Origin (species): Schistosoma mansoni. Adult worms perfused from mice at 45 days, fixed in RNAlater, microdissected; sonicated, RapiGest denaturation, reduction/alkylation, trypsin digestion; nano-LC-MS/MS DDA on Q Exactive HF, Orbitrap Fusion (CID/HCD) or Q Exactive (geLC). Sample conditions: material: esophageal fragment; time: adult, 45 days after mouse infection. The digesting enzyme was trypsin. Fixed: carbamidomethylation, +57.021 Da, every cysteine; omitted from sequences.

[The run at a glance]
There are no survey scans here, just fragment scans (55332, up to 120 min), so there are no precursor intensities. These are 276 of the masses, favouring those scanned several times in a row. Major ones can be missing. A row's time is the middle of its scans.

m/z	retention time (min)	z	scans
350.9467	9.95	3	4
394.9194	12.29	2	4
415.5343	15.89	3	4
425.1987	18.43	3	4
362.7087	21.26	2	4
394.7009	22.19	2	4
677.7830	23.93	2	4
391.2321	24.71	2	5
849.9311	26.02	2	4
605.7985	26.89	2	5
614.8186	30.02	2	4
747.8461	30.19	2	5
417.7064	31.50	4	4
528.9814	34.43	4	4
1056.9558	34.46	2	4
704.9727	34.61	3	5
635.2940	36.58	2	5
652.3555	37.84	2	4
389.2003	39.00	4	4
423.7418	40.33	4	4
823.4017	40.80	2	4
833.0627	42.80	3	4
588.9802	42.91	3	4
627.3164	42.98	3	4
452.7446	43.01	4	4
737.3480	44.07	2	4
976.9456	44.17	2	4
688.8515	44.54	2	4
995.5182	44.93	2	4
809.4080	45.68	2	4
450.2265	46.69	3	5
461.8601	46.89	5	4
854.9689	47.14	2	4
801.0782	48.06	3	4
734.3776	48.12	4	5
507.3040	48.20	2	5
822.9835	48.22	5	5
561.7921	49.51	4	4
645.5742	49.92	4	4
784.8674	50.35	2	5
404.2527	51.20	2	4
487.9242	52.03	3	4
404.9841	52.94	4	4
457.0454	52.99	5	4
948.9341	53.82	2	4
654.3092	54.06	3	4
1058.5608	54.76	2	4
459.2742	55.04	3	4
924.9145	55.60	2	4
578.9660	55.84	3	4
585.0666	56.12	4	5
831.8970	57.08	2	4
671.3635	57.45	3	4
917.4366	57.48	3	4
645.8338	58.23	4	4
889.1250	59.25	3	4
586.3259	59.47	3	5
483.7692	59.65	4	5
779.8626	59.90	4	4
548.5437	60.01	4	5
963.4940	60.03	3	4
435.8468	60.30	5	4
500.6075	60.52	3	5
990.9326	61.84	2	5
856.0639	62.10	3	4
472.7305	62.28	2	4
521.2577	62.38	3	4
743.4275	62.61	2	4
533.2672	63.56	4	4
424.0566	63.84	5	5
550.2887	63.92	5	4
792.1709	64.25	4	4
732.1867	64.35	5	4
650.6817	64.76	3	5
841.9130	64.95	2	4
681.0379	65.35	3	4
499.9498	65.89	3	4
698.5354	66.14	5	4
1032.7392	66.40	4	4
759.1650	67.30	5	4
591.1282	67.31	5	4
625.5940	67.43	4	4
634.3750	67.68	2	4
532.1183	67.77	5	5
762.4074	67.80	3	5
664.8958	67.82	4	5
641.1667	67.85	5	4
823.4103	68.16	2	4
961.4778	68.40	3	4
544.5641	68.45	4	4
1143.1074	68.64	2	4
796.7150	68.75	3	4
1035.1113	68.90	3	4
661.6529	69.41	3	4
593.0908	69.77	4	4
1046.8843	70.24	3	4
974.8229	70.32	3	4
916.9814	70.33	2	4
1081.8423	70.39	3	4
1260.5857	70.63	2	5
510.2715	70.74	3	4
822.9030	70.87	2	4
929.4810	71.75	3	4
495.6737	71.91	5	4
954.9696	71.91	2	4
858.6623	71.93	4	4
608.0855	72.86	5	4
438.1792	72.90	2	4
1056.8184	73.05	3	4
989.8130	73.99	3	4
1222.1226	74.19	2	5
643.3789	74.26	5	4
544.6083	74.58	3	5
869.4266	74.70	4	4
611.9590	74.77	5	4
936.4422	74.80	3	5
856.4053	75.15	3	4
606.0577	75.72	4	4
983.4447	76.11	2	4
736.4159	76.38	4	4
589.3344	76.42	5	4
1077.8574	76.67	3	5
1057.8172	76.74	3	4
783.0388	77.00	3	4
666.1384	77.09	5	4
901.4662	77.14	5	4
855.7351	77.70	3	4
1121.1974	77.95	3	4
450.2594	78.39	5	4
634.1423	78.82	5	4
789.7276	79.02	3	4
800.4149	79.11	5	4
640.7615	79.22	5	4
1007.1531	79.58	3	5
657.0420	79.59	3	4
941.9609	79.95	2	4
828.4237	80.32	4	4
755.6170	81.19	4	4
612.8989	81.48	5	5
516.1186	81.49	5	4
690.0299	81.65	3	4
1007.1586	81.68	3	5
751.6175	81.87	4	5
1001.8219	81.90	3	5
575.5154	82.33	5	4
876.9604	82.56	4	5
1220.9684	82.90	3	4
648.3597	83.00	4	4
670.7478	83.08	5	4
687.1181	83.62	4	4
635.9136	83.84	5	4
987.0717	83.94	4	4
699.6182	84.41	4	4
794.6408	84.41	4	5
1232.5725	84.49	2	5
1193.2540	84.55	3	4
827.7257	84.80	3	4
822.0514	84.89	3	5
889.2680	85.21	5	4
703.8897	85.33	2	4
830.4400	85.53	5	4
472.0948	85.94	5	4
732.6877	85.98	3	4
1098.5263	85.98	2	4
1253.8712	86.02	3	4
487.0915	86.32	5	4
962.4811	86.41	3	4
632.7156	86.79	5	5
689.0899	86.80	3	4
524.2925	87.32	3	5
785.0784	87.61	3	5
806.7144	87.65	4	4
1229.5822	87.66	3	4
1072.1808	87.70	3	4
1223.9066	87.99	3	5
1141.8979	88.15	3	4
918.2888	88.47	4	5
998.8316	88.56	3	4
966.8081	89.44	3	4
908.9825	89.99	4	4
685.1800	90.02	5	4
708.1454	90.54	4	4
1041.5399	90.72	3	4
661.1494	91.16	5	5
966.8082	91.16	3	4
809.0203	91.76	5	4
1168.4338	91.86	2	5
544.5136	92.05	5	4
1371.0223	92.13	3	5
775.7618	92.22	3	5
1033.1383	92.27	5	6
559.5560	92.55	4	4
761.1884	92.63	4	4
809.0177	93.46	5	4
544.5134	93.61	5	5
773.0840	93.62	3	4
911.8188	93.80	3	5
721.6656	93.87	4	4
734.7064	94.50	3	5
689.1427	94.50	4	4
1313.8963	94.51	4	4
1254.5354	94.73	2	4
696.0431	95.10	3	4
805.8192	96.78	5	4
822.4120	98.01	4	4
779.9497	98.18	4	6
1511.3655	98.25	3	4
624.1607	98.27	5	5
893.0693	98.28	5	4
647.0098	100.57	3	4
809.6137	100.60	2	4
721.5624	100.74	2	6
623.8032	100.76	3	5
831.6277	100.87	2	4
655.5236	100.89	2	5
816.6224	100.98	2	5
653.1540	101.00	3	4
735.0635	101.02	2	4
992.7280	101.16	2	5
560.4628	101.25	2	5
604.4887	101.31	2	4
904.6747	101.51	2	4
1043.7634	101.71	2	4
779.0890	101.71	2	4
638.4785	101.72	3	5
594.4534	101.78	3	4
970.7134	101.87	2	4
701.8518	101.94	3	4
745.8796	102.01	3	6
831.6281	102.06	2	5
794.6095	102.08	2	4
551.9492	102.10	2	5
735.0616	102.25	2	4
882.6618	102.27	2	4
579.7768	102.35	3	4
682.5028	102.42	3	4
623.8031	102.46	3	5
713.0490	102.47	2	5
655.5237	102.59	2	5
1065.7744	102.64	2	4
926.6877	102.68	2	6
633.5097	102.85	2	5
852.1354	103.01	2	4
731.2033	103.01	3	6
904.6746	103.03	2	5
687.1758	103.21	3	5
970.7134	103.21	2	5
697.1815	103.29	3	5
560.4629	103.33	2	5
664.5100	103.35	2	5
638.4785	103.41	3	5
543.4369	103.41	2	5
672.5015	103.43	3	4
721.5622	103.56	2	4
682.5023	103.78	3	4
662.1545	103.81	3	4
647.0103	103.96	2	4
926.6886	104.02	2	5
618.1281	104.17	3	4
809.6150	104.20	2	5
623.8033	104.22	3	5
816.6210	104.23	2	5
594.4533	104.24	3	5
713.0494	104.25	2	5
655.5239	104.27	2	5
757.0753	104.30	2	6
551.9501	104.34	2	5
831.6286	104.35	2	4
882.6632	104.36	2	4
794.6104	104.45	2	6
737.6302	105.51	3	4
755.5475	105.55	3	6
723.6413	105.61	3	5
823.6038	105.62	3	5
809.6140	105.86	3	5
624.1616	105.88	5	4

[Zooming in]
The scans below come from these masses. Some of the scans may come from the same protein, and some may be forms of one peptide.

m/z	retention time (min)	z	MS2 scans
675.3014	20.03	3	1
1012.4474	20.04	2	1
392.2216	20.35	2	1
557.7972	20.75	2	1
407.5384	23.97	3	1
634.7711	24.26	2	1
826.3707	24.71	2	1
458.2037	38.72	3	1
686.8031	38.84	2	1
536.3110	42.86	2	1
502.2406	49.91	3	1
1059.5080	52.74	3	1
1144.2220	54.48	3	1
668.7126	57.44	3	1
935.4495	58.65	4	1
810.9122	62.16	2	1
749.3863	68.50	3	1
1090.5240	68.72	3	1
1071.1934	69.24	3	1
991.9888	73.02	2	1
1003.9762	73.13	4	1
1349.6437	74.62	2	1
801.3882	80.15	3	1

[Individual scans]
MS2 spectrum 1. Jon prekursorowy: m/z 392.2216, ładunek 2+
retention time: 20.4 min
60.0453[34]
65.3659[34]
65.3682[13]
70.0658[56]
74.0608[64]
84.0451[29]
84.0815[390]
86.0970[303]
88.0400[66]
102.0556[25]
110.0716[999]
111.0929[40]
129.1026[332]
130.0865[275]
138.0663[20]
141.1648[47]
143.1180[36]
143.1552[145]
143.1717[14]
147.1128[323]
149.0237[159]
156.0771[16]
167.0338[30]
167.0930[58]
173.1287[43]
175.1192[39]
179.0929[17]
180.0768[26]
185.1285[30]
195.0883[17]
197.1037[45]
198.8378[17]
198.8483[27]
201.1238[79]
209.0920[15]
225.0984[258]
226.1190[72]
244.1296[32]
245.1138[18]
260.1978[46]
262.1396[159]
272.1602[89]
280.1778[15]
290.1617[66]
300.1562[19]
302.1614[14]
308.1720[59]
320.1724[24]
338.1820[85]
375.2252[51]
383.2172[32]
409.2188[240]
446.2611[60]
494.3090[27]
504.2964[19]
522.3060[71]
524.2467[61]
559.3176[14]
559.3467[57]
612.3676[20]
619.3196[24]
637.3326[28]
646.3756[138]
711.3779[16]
Ion assignments: 147.1128 y1, 262.1396 y2, 375.2252 y3, 446.2611 y4, 559.3467 y5, 280.1778 y5^2, 646.3756 y6, 225.0984 b2, 338.1820 b3, 409.2188 b4, 522.3060 b5, 637.3326 b6, 129.1026 y1-18, 130.0865 y1-17, 244.1296 y2-18, 245.1138 y2-17, 320.1724 b3-18, 504.2964 b5-18, 619.3196 b6-18, 197.1037 a2, 494.3090 a5, 383.2172 parent-18^2, 173.1287 internal SL-28, 185.1285 internal LA, 201.1238 internal SL, 272.1602 internal SLA, 300.1562 internal ALD, 60.0453 imm(S), 84.0815 imm(K-17), 86.0970 imm(L/I), 88.0400 imm(D), 110.0716 imm(H)
Suggested sequence: HSLALDK (99%)
From: Venom allergen-like (VAL) 11 protein (G4VC56)

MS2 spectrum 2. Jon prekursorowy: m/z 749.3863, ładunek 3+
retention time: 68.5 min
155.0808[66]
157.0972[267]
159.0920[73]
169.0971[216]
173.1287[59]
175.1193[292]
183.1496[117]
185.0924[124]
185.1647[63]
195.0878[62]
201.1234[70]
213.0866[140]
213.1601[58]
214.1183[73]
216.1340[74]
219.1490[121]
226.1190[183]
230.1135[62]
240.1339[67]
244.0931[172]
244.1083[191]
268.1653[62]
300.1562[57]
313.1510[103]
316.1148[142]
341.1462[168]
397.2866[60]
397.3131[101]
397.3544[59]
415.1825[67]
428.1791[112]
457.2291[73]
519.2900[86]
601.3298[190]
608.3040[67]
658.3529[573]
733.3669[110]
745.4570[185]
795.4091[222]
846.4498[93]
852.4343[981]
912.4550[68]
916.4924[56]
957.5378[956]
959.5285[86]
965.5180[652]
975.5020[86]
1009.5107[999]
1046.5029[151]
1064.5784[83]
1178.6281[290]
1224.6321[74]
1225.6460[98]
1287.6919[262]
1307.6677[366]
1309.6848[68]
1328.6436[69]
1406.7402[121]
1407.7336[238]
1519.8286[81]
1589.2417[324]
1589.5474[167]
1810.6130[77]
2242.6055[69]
Ion assignments: 175.1193 y1, 601.3298 y5, 658.3529 y6, 795.4091 y7, 852.4343 y8, 965.5180 y9, 1064.5784 y10, 1178.6281 y11, 1307.6677 y12, 1406.7402 y13, 1519.8286 y14, 185.0924 b2, 313.1510 b3, 428.1791 b4, 157.0972 a2, 300.1562 internal AEV, 316.1148 internal DAE, 341.1462 internal PQD, 415.1825 internal DAEV
Suggested sequence: SPQDAEVLVENVLGHGPTLDR (99%)
From: 26S proteasome non-ATPase regulatory subunit 1 (A0A5K4FCI3)

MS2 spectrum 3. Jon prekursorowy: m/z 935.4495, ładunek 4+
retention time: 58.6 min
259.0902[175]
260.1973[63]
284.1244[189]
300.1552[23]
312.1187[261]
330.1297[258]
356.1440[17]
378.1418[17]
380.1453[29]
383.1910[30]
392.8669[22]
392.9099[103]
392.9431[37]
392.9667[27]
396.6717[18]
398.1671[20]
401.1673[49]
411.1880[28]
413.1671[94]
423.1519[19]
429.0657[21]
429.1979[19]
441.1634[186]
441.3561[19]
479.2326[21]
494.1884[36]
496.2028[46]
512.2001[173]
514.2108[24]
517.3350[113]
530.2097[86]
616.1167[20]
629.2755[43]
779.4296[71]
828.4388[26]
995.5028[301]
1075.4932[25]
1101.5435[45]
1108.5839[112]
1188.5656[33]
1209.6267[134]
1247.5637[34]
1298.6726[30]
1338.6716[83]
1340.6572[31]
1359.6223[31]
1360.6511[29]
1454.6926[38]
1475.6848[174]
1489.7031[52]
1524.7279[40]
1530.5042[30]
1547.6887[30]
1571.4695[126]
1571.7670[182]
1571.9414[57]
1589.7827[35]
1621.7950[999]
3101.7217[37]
Ion assignments: 260.1973 y2, 517.3350 y4, 779.4296 y6, 995.5028 y8, 1108.5839 y9, 1209.6267 y10, 1338.6716 y11, 1524.7279 y13, 1621.7950 y14, 330.1297 b3, 530.2097 b5, 629.2755 b6, 312.1187 b3-18, 441.1634 b4-18, 512.2001 b5-18, 259.0902 internal EE, 284.1244 internal PAD, 300.1552 internal EAV, 401.1673 internal AEEA, 413.1671 internal PADE, 429.1979 internal EEAV, 514.2108 internal PADET
Suggested sequence: EAEEAVETASSGETNKEIEIPADETLSEFDKEIK (90%)
From: 26S proteasome non-ATPase regulatory subunit 1 (A0A5K4FCI3)

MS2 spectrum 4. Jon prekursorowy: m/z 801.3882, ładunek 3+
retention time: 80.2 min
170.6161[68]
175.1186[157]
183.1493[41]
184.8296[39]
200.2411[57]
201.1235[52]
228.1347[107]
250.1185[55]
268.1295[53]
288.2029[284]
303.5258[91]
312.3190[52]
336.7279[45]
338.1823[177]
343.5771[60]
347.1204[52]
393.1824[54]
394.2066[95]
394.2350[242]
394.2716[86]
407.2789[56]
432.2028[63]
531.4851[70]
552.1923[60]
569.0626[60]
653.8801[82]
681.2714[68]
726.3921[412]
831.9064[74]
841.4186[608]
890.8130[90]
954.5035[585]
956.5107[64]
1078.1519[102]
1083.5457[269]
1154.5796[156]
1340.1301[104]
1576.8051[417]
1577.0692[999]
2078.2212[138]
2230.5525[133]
Ion assignments: 175.1186 y1, 338.1823 y2, 726.3921 y5, 841.4186 y6, 954.5035 y7, 1083.5457 y8, 1154.5796 y9, 347.1204 b4
Suggested sequence: GSDSPLSTFPSTAAEIDQFLYR (90%)
From: Ubiquinone biosynthesis protein (A0A3Q0KEM3)

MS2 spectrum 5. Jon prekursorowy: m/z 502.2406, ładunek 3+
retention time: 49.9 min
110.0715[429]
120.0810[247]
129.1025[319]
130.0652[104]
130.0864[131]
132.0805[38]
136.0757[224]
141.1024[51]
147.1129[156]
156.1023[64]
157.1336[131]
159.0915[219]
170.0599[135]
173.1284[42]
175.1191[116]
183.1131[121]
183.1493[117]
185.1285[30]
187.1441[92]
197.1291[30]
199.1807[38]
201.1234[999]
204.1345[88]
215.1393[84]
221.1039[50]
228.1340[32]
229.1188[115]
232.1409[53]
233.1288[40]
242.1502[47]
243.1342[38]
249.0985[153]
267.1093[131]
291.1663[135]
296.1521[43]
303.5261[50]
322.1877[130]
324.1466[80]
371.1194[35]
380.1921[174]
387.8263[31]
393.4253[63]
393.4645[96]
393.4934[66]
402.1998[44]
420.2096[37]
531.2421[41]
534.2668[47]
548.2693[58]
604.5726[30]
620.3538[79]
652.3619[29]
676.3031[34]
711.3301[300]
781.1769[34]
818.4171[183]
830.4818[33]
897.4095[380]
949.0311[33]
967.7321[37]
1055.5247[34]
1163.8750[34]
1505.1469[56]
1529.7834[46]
Ion assignments: 147.1129 y1, 204.1345 y2, 291.1663 y3, 420.2096 y4, 548.2693 y5, 711.3301 y6, 897.4095 y7, 229.1188 b2, 129.1025 y1-18, 130.0864 y1-17, 402.1998 y4-18, 531.2421 y5-17, 201.1234 a2, 215.1393 internal IE-28, 243.1342 internal IE, 249.0985 internal EH-18, 267.1093 internal EH, 296.1521 internal HW-28, 324.1466 internal HW, 380.1921 internal IEH, 110.0715 imm(H), 136.0757 imm(Y), 159.0915 imm(W)
Suggested sequence: DLIEHWYQESGK (99%)
From: Venom allergen-like (VAL) 11 protein (G4VC56)

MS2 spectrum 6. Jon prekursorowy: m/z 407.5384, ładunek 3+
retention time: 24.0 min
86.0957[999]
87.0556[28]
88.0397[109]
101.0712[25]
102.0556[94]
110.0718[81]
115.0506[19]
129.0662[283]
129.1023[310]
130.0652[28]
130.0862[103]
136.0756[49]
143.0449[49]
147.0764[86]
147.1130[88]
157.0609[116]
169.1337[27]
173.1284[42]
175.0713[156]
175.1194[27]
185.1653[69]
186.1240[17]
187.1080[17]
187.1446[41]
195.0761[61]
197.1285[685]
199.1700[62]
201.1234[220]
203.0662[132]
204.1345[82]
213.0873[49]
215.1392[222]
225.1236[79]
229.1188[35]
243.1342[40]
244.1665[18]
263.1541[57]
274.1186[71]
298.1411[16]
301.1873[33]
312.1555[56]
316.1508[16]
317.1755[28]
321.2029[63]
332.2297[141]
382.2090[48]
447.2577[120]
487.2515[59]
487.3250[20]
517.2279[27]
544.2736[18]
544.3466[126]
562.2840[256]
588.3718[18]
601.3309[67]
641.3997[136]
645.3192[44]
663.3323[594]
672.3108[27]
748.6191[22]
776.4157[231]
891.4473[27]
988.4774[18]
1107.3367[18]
Ion assignments: 147.1130 y1, 204.1345 y2, 332.2297 y3, 447.2577 y4, 562.2840 y5, 663.3323 y6, 776.4157 y7, 891.4473 y8, 243.1342 b2, 129.1023 y1-18, 130.0862 y1-17, 186.1240 y2-18, 187.1080 y2-17, 544.2736 y5-18, 645.3192 y6-18, 225.1236 b2-18, 312.1555 b3-18, 102.0556 a1, 215.1392 a2, 173.1284 internal IS-28, 175.0713 internal SD-28, 201.1234 internal IS, 203.0662 internal SD, 229.1188 internal DL, 298.1411 internal ISD-18, 316.1508 internal ISD, 86.0957 imm(L/I), 88.0397 imm(D)
Suggested sequence: EISDLTDDKGK (99%)
From: Venom allergen-like (VAL) 11 protein (G4VC56)

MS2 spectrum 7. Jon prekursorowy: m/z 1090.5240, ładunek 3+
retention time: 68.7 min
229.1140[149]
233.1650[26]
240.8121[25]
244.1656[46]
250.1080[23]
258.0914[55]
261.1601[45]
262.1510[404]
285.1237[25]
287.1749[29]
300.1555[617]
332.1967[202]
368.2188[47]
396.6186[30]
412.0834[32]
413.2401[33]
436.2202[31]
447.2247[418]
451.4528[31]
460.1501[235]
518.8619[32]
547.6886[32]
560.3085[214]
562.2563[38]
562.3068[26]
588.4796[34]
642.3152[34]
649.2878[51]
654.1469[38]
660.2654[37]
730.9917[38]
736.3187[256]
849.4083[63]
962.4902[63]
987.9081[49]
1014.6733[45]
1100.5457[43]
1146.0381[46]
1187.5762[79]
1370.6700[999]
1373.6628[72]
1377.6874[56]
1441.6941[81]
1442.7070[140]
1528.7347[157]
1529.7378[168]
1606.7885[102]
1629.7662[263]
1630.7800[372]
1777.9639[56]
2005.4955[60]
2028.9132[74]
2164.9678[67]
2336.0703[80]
Ion assignments: 262.1510 y2, 562.2563 y6, 649.2878 y7, 736.3187 y8, 849.4083 y9, 962.4902 y10, 1370.6700 y14, 1441.6941 y15, 1528.7347 y16, 1629.7662 y17, 229.1140 b2, 300.1555 b3, 447.2247 b4, 560.3085 b5, 1373.6628 b27-18^2, 233.1650 internal FL-28, 258.0914 internal PC, 261.1601 internal FL, 332.1967 internal IAF, 460.1501 internal PCSD, 660.2654 internal PCSDTV, 1442.7070 y15 isotope, 1529.7378 y16 isotope, 1630.7800 y17 isotope
Suggested sequence: DIAFLLGSYPCSDTVTSAPSSHLLSSGAGDSR isolated at M+1 (90%)
From: WD repeat-containing protein 47 (A0A3Q0KSQ9)

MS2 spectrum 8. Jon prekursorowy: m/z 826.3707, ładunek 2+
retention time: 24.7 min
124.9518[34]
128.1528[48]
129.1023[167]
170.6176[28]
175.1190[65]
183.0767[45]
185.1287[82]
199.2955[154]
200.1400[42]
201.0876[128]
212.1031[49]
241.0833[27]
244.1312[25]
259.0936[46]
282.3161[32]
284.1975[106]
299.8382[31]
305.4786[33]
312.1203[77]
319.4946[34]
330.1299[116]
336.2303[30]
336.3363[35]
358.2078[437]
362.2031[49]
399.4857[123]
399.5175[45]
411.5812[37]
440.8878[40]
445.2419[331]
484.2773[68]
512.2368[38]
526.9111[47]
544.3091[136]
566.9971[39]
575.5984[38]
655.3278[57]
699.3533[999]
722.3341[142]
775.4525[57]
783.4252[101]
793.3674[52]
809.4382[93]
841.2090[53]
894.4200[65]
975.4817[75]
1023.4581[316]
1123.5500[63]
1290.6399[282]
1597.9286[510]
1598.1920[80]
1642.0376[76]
Ion assignments: 362.2031 y3, 722.3341 y7, 793.3674 y8, 894.4200 y9, 1023.4581 y10, 512.2368 y10^2, 201.0876 b2, 330.1299 b3, 129.1023 y1-18, 244.1312 y2-17, 183.0767 b2-18, 312.1203 b3-18
Suggested sequence: EAEEAVETASSGETNK (90%)
From: 26S proteasome non-ATPase regulatory subunit 1 (A0A5K4FCI3)

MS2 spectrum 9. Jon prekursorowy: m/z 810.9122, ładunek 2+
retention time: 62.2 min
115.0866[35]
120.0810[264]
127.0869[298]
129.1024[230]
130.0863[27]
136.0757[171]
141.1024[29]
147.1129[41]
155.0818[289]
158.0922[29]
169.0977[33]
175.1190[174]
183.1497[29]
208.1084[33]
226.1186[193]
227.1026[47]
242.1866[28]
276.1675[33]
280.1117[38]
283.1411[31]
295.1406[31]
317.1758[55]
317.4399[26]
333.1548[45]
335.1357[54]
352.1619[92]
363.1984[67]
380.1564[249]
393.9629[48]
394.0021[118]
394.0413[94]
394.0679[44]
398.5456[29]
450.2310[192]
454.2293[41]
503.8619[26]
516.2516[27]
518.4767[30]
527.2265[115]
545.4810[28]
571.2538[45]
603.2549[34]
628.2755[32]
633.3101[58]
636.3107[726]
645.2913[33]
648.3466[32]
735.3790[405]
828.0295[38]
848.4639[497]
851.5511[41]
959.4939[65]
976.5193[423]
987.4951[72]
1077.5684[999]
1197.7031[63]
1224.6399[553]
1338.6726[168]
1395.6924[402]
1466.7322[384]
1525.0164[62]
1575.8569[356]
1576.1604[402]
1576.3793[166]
Ion assignments: 175.1190 y1, 276.1675 y2, 363.1984 y3, 450.2310 y4, 636.3107 y5, 735.3790 y6, 848.4639 y7, 976.5193 y8, 1077.5684 y9, 1224.6399 y10, 1338.6726 y11, 1395.6924 y12, 1466.7322 y13, 155.0818 b2, 226.1186 b3, 283.1411 b4, 158.0922 y1-17, 959.4939 y8-17, 208.1084 b3-18, 380.1564 b5-17, 527.2265 b6-17, 628.2755 b7-17, 127.0869 a2, 141.1024 internal PA-28, 169.0977 internal PA, 120.0810 imm(F)
Suggested sequence: GPAGNFTQLVWSSTR (99%)
From: Venom allergen-like (VAL) 11 protein (G4VC56)

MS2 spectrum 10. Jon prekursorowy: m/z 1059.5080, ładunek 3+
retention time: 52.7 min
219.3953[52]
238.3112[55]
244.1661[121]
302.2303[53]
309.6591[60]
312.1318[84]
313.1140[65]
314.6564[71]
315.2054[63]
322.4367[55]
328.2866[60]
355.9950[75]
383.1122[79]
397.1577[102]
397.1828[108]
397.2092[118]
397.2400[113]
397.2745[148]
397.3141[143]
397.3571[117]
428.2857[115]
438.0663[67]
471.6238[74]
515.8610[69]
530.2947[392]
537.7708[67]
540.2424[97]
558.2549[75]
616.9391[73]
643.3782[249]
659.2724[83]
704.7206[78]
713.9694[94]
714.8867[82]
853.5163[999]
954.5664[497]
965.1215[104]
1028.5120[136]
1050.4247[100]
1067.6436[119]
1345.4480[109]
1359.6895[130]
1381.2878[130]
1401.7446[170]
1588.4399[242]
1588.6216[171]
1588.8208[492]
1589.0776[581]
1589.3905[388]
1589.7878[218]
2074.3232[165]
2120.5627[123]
Ion assignments: 244.1661 y2, 315.2054 y3, 530.2947 y5, 643.3782 y6, 853.5163 y8, 954.5664 y9, 1067.6436 y10, 1401.7446 y13, 558.2549 b5, 313.1140 b3-18, 540.2424 b5-18
Suggested sequence: ENSQVLNTTTGANSDDQSCSITPIISQAPK (90%)
From: WD repeat-containing protein 47 (A0A3Q0KSQ9)

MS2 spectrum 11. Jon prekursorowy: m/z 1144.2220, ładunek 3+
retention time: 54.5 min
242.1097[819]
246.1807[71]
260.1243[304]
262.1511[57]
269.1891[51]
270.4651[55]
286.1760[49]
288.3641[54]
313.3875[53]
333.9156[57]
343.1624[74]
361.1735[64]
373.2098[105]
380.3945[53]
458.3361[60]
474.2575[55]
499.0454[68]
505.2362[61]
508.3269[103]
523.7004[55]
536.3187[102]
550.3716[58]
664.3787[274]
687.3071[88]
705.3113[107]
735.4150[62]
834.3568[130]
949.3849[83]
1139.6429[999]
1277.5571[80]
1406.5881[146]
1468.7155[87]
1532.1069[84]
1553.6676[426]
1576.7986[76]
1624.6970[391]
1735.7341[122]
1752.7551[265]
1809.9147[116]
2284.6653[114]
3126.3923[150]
Ion assignments: 246.1807 y2, 458.3361 y4, 1139.6429 y10, 1809.9147 y16, 260.1243 b3, 373.2098 b4, 474.2575 b5, 242.1097 b3-18, 286.1760 internal TAI
Suggested sequence: STAITGGQMQSITEESPHSSFDPVNNEQLVVK (60%); or something unlisted (40%)
From: WD repeat-containing protein 47 (A0A3Q0KSQ9), if the peptide is right

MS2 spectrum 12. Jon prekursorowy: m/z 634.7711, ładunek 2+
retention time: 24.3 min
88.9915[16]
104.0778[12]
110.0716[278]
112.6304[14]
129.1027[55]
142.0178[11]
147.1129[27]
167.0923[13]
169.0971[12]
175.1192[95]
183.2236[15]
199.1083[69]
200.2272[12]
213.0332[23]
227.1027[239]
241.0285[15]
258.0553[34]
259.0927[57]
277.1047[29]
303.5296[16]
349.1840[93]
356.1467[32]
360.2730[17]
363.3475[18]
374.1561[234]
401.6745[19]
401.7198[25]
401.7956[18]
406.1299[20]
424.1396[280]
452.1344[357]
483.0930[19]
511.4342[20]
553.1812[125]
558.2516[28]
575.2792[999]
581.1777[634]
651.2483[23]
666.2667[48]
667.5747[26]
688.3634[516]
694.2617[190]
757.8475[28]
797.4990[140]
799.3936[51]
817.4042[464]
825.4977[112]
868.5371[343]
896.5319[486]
Ion assignments: -
Suggested sequence: no confident match

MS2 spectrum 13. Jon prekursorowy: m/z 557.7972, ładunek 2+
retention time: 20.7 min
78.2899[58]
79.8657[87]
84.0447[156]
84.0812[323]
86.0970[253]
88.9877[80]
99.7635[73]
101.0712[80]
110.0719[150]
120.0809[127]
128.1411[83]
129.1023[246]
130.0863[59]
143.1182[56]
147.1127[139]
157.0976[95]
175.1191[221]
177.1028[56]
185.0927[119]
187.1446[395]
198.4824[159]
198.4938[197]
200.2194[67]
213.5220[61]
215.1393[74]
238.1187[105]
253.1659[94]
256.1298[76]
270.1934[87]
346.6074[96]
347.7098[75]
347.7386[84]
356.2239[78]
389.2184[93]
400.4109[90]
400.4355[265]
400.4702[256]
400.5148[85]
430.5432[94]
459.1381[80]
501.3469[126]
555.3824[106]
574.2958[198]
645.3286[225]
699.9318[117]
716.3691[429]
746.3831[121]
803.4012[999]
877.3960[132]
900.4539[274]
Ion assignments: 147.1127 y1, 574.2958 y6, 645.3286 y7, 716.3691 y8, 803.4012 y9, 900.4539 y10, 215.1393 b2, 129.1023 y1-18, 130.0863 y1-17, 187.1446 a2, 238.1187 internal PSA-18, 256.1298 internal PSA, 84.0447 imm(Q-17), 84.0812 imm(K-17), 86.0970 imm(L/I), 101.0712 imm(Q)
Suggested sequence: TLPSAAGGQNAK (99%)
From: Serine/arginine repetitive matrix protein 2 (A0A3Q0KQZ4)

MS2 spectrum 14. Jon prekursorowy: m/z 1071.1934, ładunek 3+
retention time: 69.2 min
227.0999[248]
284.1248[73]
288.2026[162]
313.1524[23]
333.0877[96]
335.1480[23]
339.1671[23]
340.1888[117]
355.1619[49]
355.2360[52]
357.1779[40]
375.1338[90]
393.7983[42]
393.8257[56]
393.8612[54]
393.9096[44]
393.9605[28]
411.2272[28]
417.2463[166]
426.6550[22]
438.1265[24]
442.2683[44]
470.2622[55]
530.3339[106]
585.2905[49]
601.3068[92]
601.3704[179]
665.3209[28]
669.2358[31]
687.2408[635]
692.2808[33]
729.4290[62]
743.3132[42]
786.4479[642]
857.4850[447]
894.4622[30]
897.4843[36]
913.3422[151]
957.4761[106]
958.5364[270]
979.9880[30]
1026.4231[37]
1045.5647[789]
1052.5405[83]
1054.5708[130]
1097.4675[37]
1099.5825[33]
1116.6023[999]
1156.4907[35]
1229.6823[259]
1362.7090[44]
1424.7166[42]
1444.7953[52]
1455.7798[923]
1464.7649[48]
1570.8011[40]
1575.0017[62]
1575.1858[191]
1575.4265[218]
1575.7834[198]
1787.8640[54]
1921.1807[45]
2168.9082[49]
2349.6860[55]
Ion assignments: 288.2026 y2, 417.2463 y3, 530.3339 y4, 601.3704 y5, 729.4290 y6, 786.4479 y7, 857.4850 y8, 958.5364 y9, 1045.5647 y10, 1116.6023 y11, 1229.6823 y12, 1455.7798 y14, 1570.8011 y15, 1787.8640 y17, 355.2360 b3, 601.3068 b5, 957.4761 b9, 1424.7166 b14, 1099.5825 y11-17, 1052.5405 b10-18, 284.1248 internal PDA, 333.0877 internal CGD, 340.1888 internal PEI, 355.1619 internal PDAA, 357.1779 internal PTTG, 375.1338 internal QMD, 411.2272 internal PEIA, 470.2622 internal PTTGI
Suggested sequence: LLQMDPTTGIPDAACGDPEIASTAGQAIELR (98%)
From: WD repeat-containing protein 47 (A0A3Q0KSQ9)

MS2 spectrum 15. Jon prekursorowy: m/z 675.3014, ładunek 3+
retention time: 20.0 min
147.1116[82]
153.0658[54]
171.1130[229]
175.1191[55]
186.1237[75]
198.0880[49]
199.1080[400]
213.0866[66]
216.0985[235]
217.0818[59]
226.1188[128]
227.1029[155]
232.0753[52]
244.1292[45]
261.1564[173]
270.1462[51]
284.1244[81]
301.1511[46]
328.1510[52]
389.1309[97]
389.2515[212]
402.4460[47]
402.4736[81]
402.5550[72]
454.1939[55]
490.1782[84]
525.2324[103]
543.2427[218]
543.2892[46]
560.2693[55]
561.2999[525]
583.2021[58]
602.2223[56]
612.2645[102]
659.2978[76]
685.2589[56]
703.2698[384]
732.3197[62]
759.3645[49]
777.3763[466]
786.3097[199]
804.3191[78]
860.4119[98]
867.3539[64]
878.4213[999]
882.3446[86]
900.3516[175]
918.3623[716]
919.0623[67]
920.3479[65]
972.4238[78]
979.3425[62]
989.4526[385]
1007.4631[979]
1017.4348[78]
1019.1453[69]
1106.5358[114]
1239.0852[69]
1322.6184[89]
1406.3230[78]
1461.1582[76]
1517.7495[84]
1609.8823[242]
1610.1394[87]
Ion assignments: 147.1116 y1, 261.1564 y2, 389.2515 y3, 561.2999 y5, 777.3763 y7, 878.4213 y8, 1007.4631 y9, 1106.5358 y10, 199.1080 b2, 328.1510 b3, 543.2427 b6, 703.2698 b7, 804.3191 b8, 918.3623 b9, 1017.4348 b10, 244.1292 y2-17, 543.2892 y5-18, 659.2978 y6-17, 759.3645 y7-18, 860.4119 y8-18, 989.4526 y9-18, 732.3197 y13-18^2, 454.1939 b5-18, 525.2324 b6-18, 685.2589 b7-18, 786.3097 b8-18, 900.3516 b9-18, 171.1130 a2, 198.0880 internal TN-18, 216.0985 internal TN, 217.0818 internal TD, 227.1029 internal PE, 232.0753 internal AC, 284.1244 internal PEG, 301.1511 internal GDK, 389.1309 internal TDGD, 602.2223 internal PEGSAC
Suggested sequence: TPEGSACTNVETTDGDKNK (98%)
From: 26S proteasome non-ATPase regulatory subunit 1 (A0A5K4FCI3)

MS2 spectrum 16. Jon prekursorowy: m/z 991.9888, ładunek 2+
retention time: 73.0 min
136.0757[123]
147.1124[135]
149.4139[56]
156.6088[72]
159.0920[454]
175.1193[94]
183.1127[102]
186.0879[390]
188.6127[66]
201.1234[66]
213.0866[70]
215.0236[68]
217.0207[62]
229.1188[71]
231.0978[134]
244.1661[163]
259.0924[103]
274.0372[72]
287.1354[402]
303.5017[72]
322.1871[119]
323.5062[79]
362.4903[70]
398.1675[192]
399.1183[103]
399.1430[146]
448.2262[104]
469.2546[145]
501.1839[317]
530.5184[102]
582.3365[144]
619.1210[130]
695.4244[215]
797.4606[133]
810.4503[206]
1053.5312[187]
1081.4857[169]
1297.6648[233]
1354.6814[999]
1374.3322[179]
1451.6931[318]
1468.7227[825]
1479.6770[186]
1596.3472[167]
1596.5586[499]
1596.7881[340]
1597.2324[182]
Ion assignments: 175.1193 y1, 322.1871 y2, 469.2546 y3, 582.3365 y4, 695.4244 y5, 810.4503 y6, 1053.5312 y8, 1297.6648 y10, 1354.6814 y11, 1468.7227 y12, 231.0978 b2, 1451.6931 y12-17, 213.0866 b2-18, 398.1675 b4-18, 186.0879 internal GQ, 201.1234 internal DI-28, 229.1188 internal DI, 287.1354 internal TGQ
Suggested sequence: ETGQVNGPFNEDILFFR (99%)
From: WD repeat-containing protein 47 (A0A3Q0KSQ9)

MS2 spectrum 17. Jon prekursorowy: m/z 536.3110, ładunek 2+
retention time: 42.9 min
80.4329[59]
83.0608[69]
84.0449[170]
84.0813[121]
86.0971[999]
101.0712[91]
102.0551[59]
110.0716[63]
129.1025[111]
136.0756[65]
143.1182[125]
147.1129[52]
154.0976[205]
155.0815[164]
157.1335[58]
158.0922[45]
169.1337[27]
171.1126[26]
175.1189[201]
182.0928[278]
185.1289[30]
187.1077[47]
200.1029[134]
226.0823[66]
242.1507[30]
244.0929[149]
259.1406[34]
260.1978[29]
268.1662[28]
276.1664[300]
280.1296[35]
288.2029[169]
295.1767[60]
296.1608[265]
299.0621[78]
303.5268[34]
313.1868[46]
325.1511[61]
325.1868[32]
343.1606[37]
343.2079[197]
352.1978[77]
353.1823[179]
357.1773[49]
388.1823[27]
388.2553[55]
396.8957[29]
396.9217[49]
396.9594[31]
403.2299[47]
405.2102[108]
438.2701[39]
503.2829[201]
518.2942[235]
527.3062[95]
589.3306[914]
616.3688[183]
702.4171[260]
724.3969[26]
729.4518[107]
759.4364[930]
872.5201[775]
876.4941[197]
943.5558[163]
Ion assignments: 175.1189 y1, 276.1664 y2, 405.2102 y3, 518.2942 y4, 589.3306 y5, 702.4171 y6, 759.4364 y7, 872.5201 y8, 943.5558 y9, 200.1029 b2, 313.1868 b3, 158.0922 y1-17, 259.1406 y2-17, 388.1823 y3-17, 182.0928 b2-18, 295.1767 b3-18, 296.1608 b3-17, 352.1978 b4-18, 353.1823 b4-17, 101.0712 a1, 527.3062 parent-18^2, 143.1182 internal LG-28, 157.1335 internal AL-28, 171.1126 internal LG, 185.1289 internal AL, 242.1507 internal ALG, 84.0449 imm(E-18), 86.0971 imm(L/I), 102.0551 imm(E)
Suggested sequence: QALGIAIETR (99%)
From: 26S proteasome non-ATPase regulatory subunit 1 (A0A5K4FCI3)

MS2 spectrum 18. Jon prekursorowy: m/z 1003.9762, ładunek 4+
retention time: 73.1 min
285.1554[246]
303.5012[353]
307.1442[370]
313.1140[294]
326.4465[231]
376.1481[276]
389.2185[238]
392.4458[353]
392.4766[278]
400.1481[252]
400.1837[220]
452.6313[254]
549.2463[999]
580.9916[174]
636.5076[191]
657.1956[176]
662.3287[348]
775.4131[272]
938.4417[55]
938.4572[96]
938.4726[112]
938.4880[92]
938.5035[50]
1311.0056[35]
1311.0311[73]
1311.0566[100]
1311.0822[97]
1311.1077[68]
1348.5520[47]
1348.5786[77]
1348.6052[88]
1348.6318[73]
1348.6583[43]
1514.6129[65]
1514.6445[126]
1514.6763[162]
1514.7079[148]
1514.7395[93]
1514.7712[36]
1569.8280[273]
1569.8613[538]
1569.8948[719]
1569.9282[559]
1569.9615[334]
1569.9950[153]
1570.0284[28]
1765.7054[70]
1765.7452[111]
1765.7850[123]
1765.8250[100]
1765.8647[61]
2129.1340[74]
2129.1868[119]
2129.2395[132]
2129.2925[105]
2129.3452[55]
Ion assignments: 307.1442 y2, 549.2463 y4, 662.3287 y5, 775.4131 y6, 938.4726 y7, 1514.7079 y13, 1765.7850 y15, 313.1140 b4-18, 400.1481 b5-18, 1348.6318 b29-18^2, 285.1554 internal GGGL, 389.2185 internal GLFA
Suggested sequence: DASGSSGSVYTEGGGLFALGLIHANHGGTMTEYLLNQCK (60%); or something unlisted (40%)
From: 26S proteasome non-ATPase regulatory subunit 1 (A0A5K4FCI3), if the peptide is right

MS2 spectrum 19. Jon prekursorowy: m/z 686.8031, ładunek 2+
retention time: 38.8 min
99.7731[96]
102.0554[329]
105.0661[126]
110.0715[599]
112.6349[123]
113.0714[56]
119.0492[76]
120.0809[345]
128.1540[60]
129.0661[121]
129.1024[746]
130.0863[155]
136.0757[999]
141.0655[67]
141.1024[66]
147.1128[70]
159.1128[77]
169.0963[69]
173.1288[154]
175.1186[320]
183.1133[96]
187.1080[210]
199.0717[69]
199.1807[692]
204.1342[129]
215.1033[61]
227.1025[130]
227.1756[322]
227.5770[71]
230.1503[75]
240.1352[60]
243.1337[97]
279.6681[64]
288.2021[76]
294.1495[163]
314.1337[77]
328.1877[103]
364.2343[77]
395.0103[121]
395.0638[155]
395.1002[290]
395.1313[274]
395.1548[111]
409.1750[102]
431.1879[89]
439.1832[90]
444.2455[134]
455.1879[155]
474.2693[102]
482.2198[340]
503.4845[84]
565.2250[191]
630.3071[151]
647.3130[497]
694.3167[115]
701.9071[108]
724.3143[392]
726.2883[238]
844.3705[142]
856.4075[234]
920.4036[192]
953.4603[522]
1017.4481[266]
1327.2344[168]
Ion assignments: 175.1186 y1, 482.2198 y3, 726.2883 y5, 647.3130 b5, 102.0554 imm(E), 120.0809 imm(F)
Suggested sequence: LDDFREDCFR (75%); or something unlisted (25%)
From: Venom allergen-like (VAL) 11 protein (G4VC56), if the peptide is right

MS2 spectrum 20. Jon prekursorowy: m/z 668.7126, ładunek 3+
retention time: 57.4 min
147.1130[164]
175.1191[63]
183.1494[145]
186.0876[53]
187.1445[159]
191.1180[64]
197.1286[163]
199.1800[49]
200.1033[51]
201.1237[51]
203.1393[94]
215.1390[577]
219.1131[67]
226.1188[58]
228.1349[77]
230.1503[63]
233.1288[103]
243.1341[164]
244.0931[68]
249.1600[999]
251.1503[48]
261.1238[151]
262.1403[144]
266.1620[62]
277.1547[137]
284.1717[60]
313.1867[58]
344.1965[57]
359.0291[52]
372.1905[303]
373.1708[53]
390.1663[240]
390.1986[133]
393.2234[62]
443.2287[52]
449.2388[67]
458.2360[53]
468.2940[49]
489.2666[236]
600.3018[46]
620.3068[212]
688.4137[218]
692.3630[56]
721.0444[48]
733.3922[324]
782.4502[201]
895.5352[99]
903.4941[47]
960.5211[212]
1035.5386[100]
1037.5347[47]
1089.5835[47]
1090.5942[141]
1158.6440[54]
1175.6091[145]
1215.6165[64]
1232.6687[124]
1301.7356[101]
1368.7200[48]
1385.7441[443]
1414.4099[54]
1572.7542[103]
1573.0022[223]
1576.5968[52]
Ion assignments: 147.1130 y1, 262.1403 y2, 390.1986 y3, 489.2666 y4, 620.3068 y5, 733.3922 y6, 903.4941 y8, 960.5211 y9, 1175.6091 y11, 1385.7441 y13, 277.1547 b2, 1158.6440 b11, 372.1905 y3-18, 373.1708 y3-17, 1368.7200 y13-17, 249.1600 a2, 186.0876 internal QG, 187.1445 internal IT-28, 197.1286 internal IT-18, 201.1237 internal IS, 215.1390 internal IT, 228.1349 internal VQ, 244.0931 internal QD
Suggested sequence: YITLKPISQGGILMVQDK (99%)
From: 26S proteasome non-ATPase regulatory subunit 1 (A0A5K4FCI3)

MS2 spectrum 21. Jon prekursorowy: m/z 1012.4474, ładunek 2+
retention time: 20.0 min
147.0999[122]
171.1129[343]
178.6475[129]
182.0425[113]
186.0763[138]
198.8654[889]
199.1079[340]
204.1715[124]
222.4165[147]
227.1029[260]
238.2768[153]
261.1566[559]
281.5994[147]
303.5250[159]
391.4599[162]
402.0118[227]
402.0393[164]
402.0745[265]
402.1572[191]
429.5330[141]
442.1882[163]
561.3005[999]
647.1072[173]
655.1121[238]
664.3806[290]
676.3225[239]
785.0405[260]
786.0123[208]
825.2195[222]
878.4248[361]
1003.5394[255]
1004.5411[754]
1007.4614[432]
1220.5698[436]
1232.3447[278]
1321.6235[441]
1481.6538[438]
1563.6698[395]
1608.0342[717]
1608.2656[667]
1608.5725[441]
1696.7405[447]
The same neutral mass as scan 15, in a different charge state and at about the same time. The peaks in common include scan 15's b2, y2, y5, y8 and y9.
Ion assignments: 261.1566 y2, 561.3005 y5, 676.3225 y6, 878.4248 y8, 1007.4614 y9, 1220.5698 y11, 1321.6235 y12, 1481.6538 y13, 1696.7405 y16, 199.1079 b2, 171.1129 a2
Suggested sequence: TPEGSACTNVETTDGDKNK (99%)
From: 26S proteasome non-ATPase regulatory subunit 1 (A0A5K4FCI3)

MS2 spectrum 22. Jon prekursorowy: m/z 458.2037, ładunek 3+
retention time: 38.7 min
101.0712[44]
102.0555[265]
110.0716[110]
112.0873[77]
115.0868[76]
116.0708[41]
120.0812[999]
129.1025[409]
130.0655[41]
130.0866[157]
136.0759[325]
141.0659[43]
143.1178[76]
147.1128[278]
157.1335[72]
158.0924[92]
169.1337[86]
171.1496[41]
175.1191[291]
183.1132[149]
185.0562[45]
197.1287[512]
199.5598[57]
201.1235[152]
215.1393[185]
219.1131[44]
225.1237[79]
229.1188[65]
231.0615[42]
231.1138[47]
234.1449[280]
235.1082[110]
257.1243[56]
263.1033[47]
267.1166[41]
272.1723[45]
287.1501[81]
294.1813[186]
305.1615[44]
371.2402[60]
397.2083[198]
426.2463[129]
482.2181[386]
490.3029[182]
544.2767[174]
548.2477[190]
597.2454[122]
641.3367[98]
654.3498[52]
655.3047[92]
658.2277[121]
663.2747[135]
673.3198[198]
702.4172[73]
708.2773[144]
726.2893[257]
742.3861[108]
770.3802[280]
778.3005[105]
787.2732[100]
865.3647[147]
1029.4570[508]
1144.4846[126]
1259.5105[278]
Ion assignments: 175.1191 y1, 482.2181 y3, 597.2454 y4, 726.2893 y5, 1029.4570 y7, 1144.4846 y8, 1259.5105 y9, 229.1188 b2, 158.0924 y1-17, 305.1615 y2-17, 708.2773 y5-18, 865.3647 y6-17, 201.1235 a2, 548.2477 internal DFRE, 102.0555 imm(E), 112.0873 imm(R-17), 120.0812 imm(F)
Suggested sequence: LDDFREDCFR (99%)
From: Venom allergen-like (VAL) 11 protein (G4VC56)

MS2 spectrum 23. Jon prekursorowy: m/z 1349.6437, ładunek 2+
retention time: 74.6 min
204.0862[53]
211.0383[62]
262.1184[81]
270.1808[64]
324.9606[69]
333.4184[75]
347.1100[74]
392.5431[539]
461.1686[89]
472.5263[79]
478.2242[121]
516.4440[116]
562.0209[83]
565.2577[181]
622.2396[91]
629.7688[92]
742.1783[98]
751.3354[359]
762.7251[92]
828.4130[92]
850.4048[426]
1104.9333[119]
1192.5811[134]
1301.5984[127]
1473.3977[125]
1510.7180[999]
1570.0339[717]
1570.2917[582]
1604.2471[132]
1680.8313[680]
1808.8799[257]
Ion assignments: 478.2242 y4, 565.2577 y5, 751.3354 y6, 850.4048 y7, 1510.7180 y13, 1680.8313 y15, 1808.8799 y16, 262.1184 b2, 461.1686 b4-17
Suggested sequence: FNSEPDSIQGIGNFTQIVWSSSER (90%)
From: Venom allergen-like (VAL) 11 protein (G4VC56)

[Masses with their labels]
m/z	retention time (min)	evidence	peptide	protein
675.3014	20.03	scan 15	TPEGSACTNVETTDGDKNK	26S proteasome non-ATPase regulatory subunit 1 (A0A5K4FCI3)
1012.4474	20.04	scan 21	TPEGSACTNVETTDGDKNK	26S proteasome non-ATPase regulatory subunit 1 (A0A5K4FCI3)
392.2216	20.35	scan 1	HSLALDK	Venom allergen-like (VAL) 11 protein (G4VC56)
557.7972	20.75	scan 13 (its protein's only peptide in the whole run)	TLPSAAGGQNAK	Serine/arginine repetitive matrix protein 2 (A0A3Q0KQZ4) (rests on one peptide)
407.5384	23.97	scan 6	EISDLTDDKGK	Venom allergen-like (VAL) 11 protein (G4VC56)
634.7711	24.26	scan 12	not assigned	-
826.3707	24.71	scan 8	EAEEAVETASSGETNK	26S proteasome non-ATPase regulatory subunit 1 (A0A5K4FCI3)
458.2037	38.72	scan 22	LDDFREDCFR	Venom allergen-like (VAL) 11 protein (G4VC56)
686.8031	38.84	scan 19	LDDFREDCFR (uncertain)	Venom allergen-like (VAL) 11 protein (G4VC56), if the peptide is right
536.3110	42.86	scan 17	QALGIAIETR	26S proteasome non-ATPase regulatory subunit 1 (A0A5K4FCI3)
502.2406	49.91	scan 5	DLIEHWYQESGK	Venom allergen-like (VAL) 11 protein (G4VC56)
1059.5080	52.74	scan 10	ENSQVLNTTTGANSDDQSCSITPIISQAPK	WD repeat-containing protein 47 (A0A3Q0KSQ9)
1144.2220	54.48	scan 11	STAITGGQMQSITEESPHSSFDPVNNEQLVVK (uncertain)	WD repeat-containing protein 47 (A0A3Q0KSQ9), if the peptide is right
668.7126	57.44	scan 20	YITLKPISQGGILMVQDK	26S proteasome non-ATPase regulatory subunit 1 (A0A5K4FCI3)
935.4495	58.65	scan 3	EAEEAVETASSGETNKEIEIPADETLSEFDKEIK	26S proteasome non-ATPase regulatory subunit 1 (A0A5K4FCI3)
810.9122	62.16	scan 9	GPAGNFTQLVWSSTR	Venom allergen-like (VAL) 11 protein (G4VC56)
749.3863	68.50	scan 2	SPQDAEVLVENVLGHGPTLDR	26S proteasome non-ATPase regulatory subunit 1 (A0A5K4FCI3)
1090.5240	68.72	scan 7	DIAFLLGSYPCSDTVTSAPSSHLLSSGAGDSR isolated at M+1	WD repeat-containing protein 47 (A0A3Q0KSQ9)
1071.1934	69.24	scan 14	LLQMDPTTGIPDAACGDPEIASTAGQAIELR	WD repeat-containing protein 47 (A0A3Q0KSQ9)
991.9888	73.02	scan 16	ETGQVNGPFNEDILFFR	WD repeat-containing protein 47 (A0A3Q0KSQ9)
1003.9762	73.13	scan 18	DASGSSGSVYTEGGGLFALGLIHANHGGTMTEYLLNQCK (uncertain)	26S proteasome non-ATPase regulatory subunit 1 (A0A5K4FCI3), if the peptide is right
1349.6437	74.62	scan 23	FNSEPDSIQGIGNFTQIVWSSSER	Venom allergen-like (VAL) 11 protein (G4VC56)
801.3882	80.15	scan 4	GSDSPLSTFPSTAAEIDQFLYR	Ubiquinone biosynthesis protein (A0A3Q0KEM3)

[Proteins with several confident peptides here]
- Scans 1, 5, 6, 9, 22 and 23: 6 peptides of Venom allergen-like (VAL) 11 protein (G4VC56). These scans cover residues 4-13, 29-35, 100-114, 193-203, 339-350 and 353-376 of its 423 residues. Scan 19 may belong here too.
- Scans 2, 3, 8, 15, 17, 20 and 21: 6 peptides of 26S proteasome non-ATPase regulatory subunit 1 (A0A5K4FCI3). These scans cover residues 165-174, 312-330, 335-368 and 979-1017 of its 1240 residues. Scan 18 may belong here too.
- Scans 7, 10, 14 and 16: 4 peptides of WD repeat-containing protein 47 (A0A3Q0KSQ9). These scans cover residues 41-57, 675-704, 850-880 and 888-919 of its 1118 residues. Scan 11 may belong here too.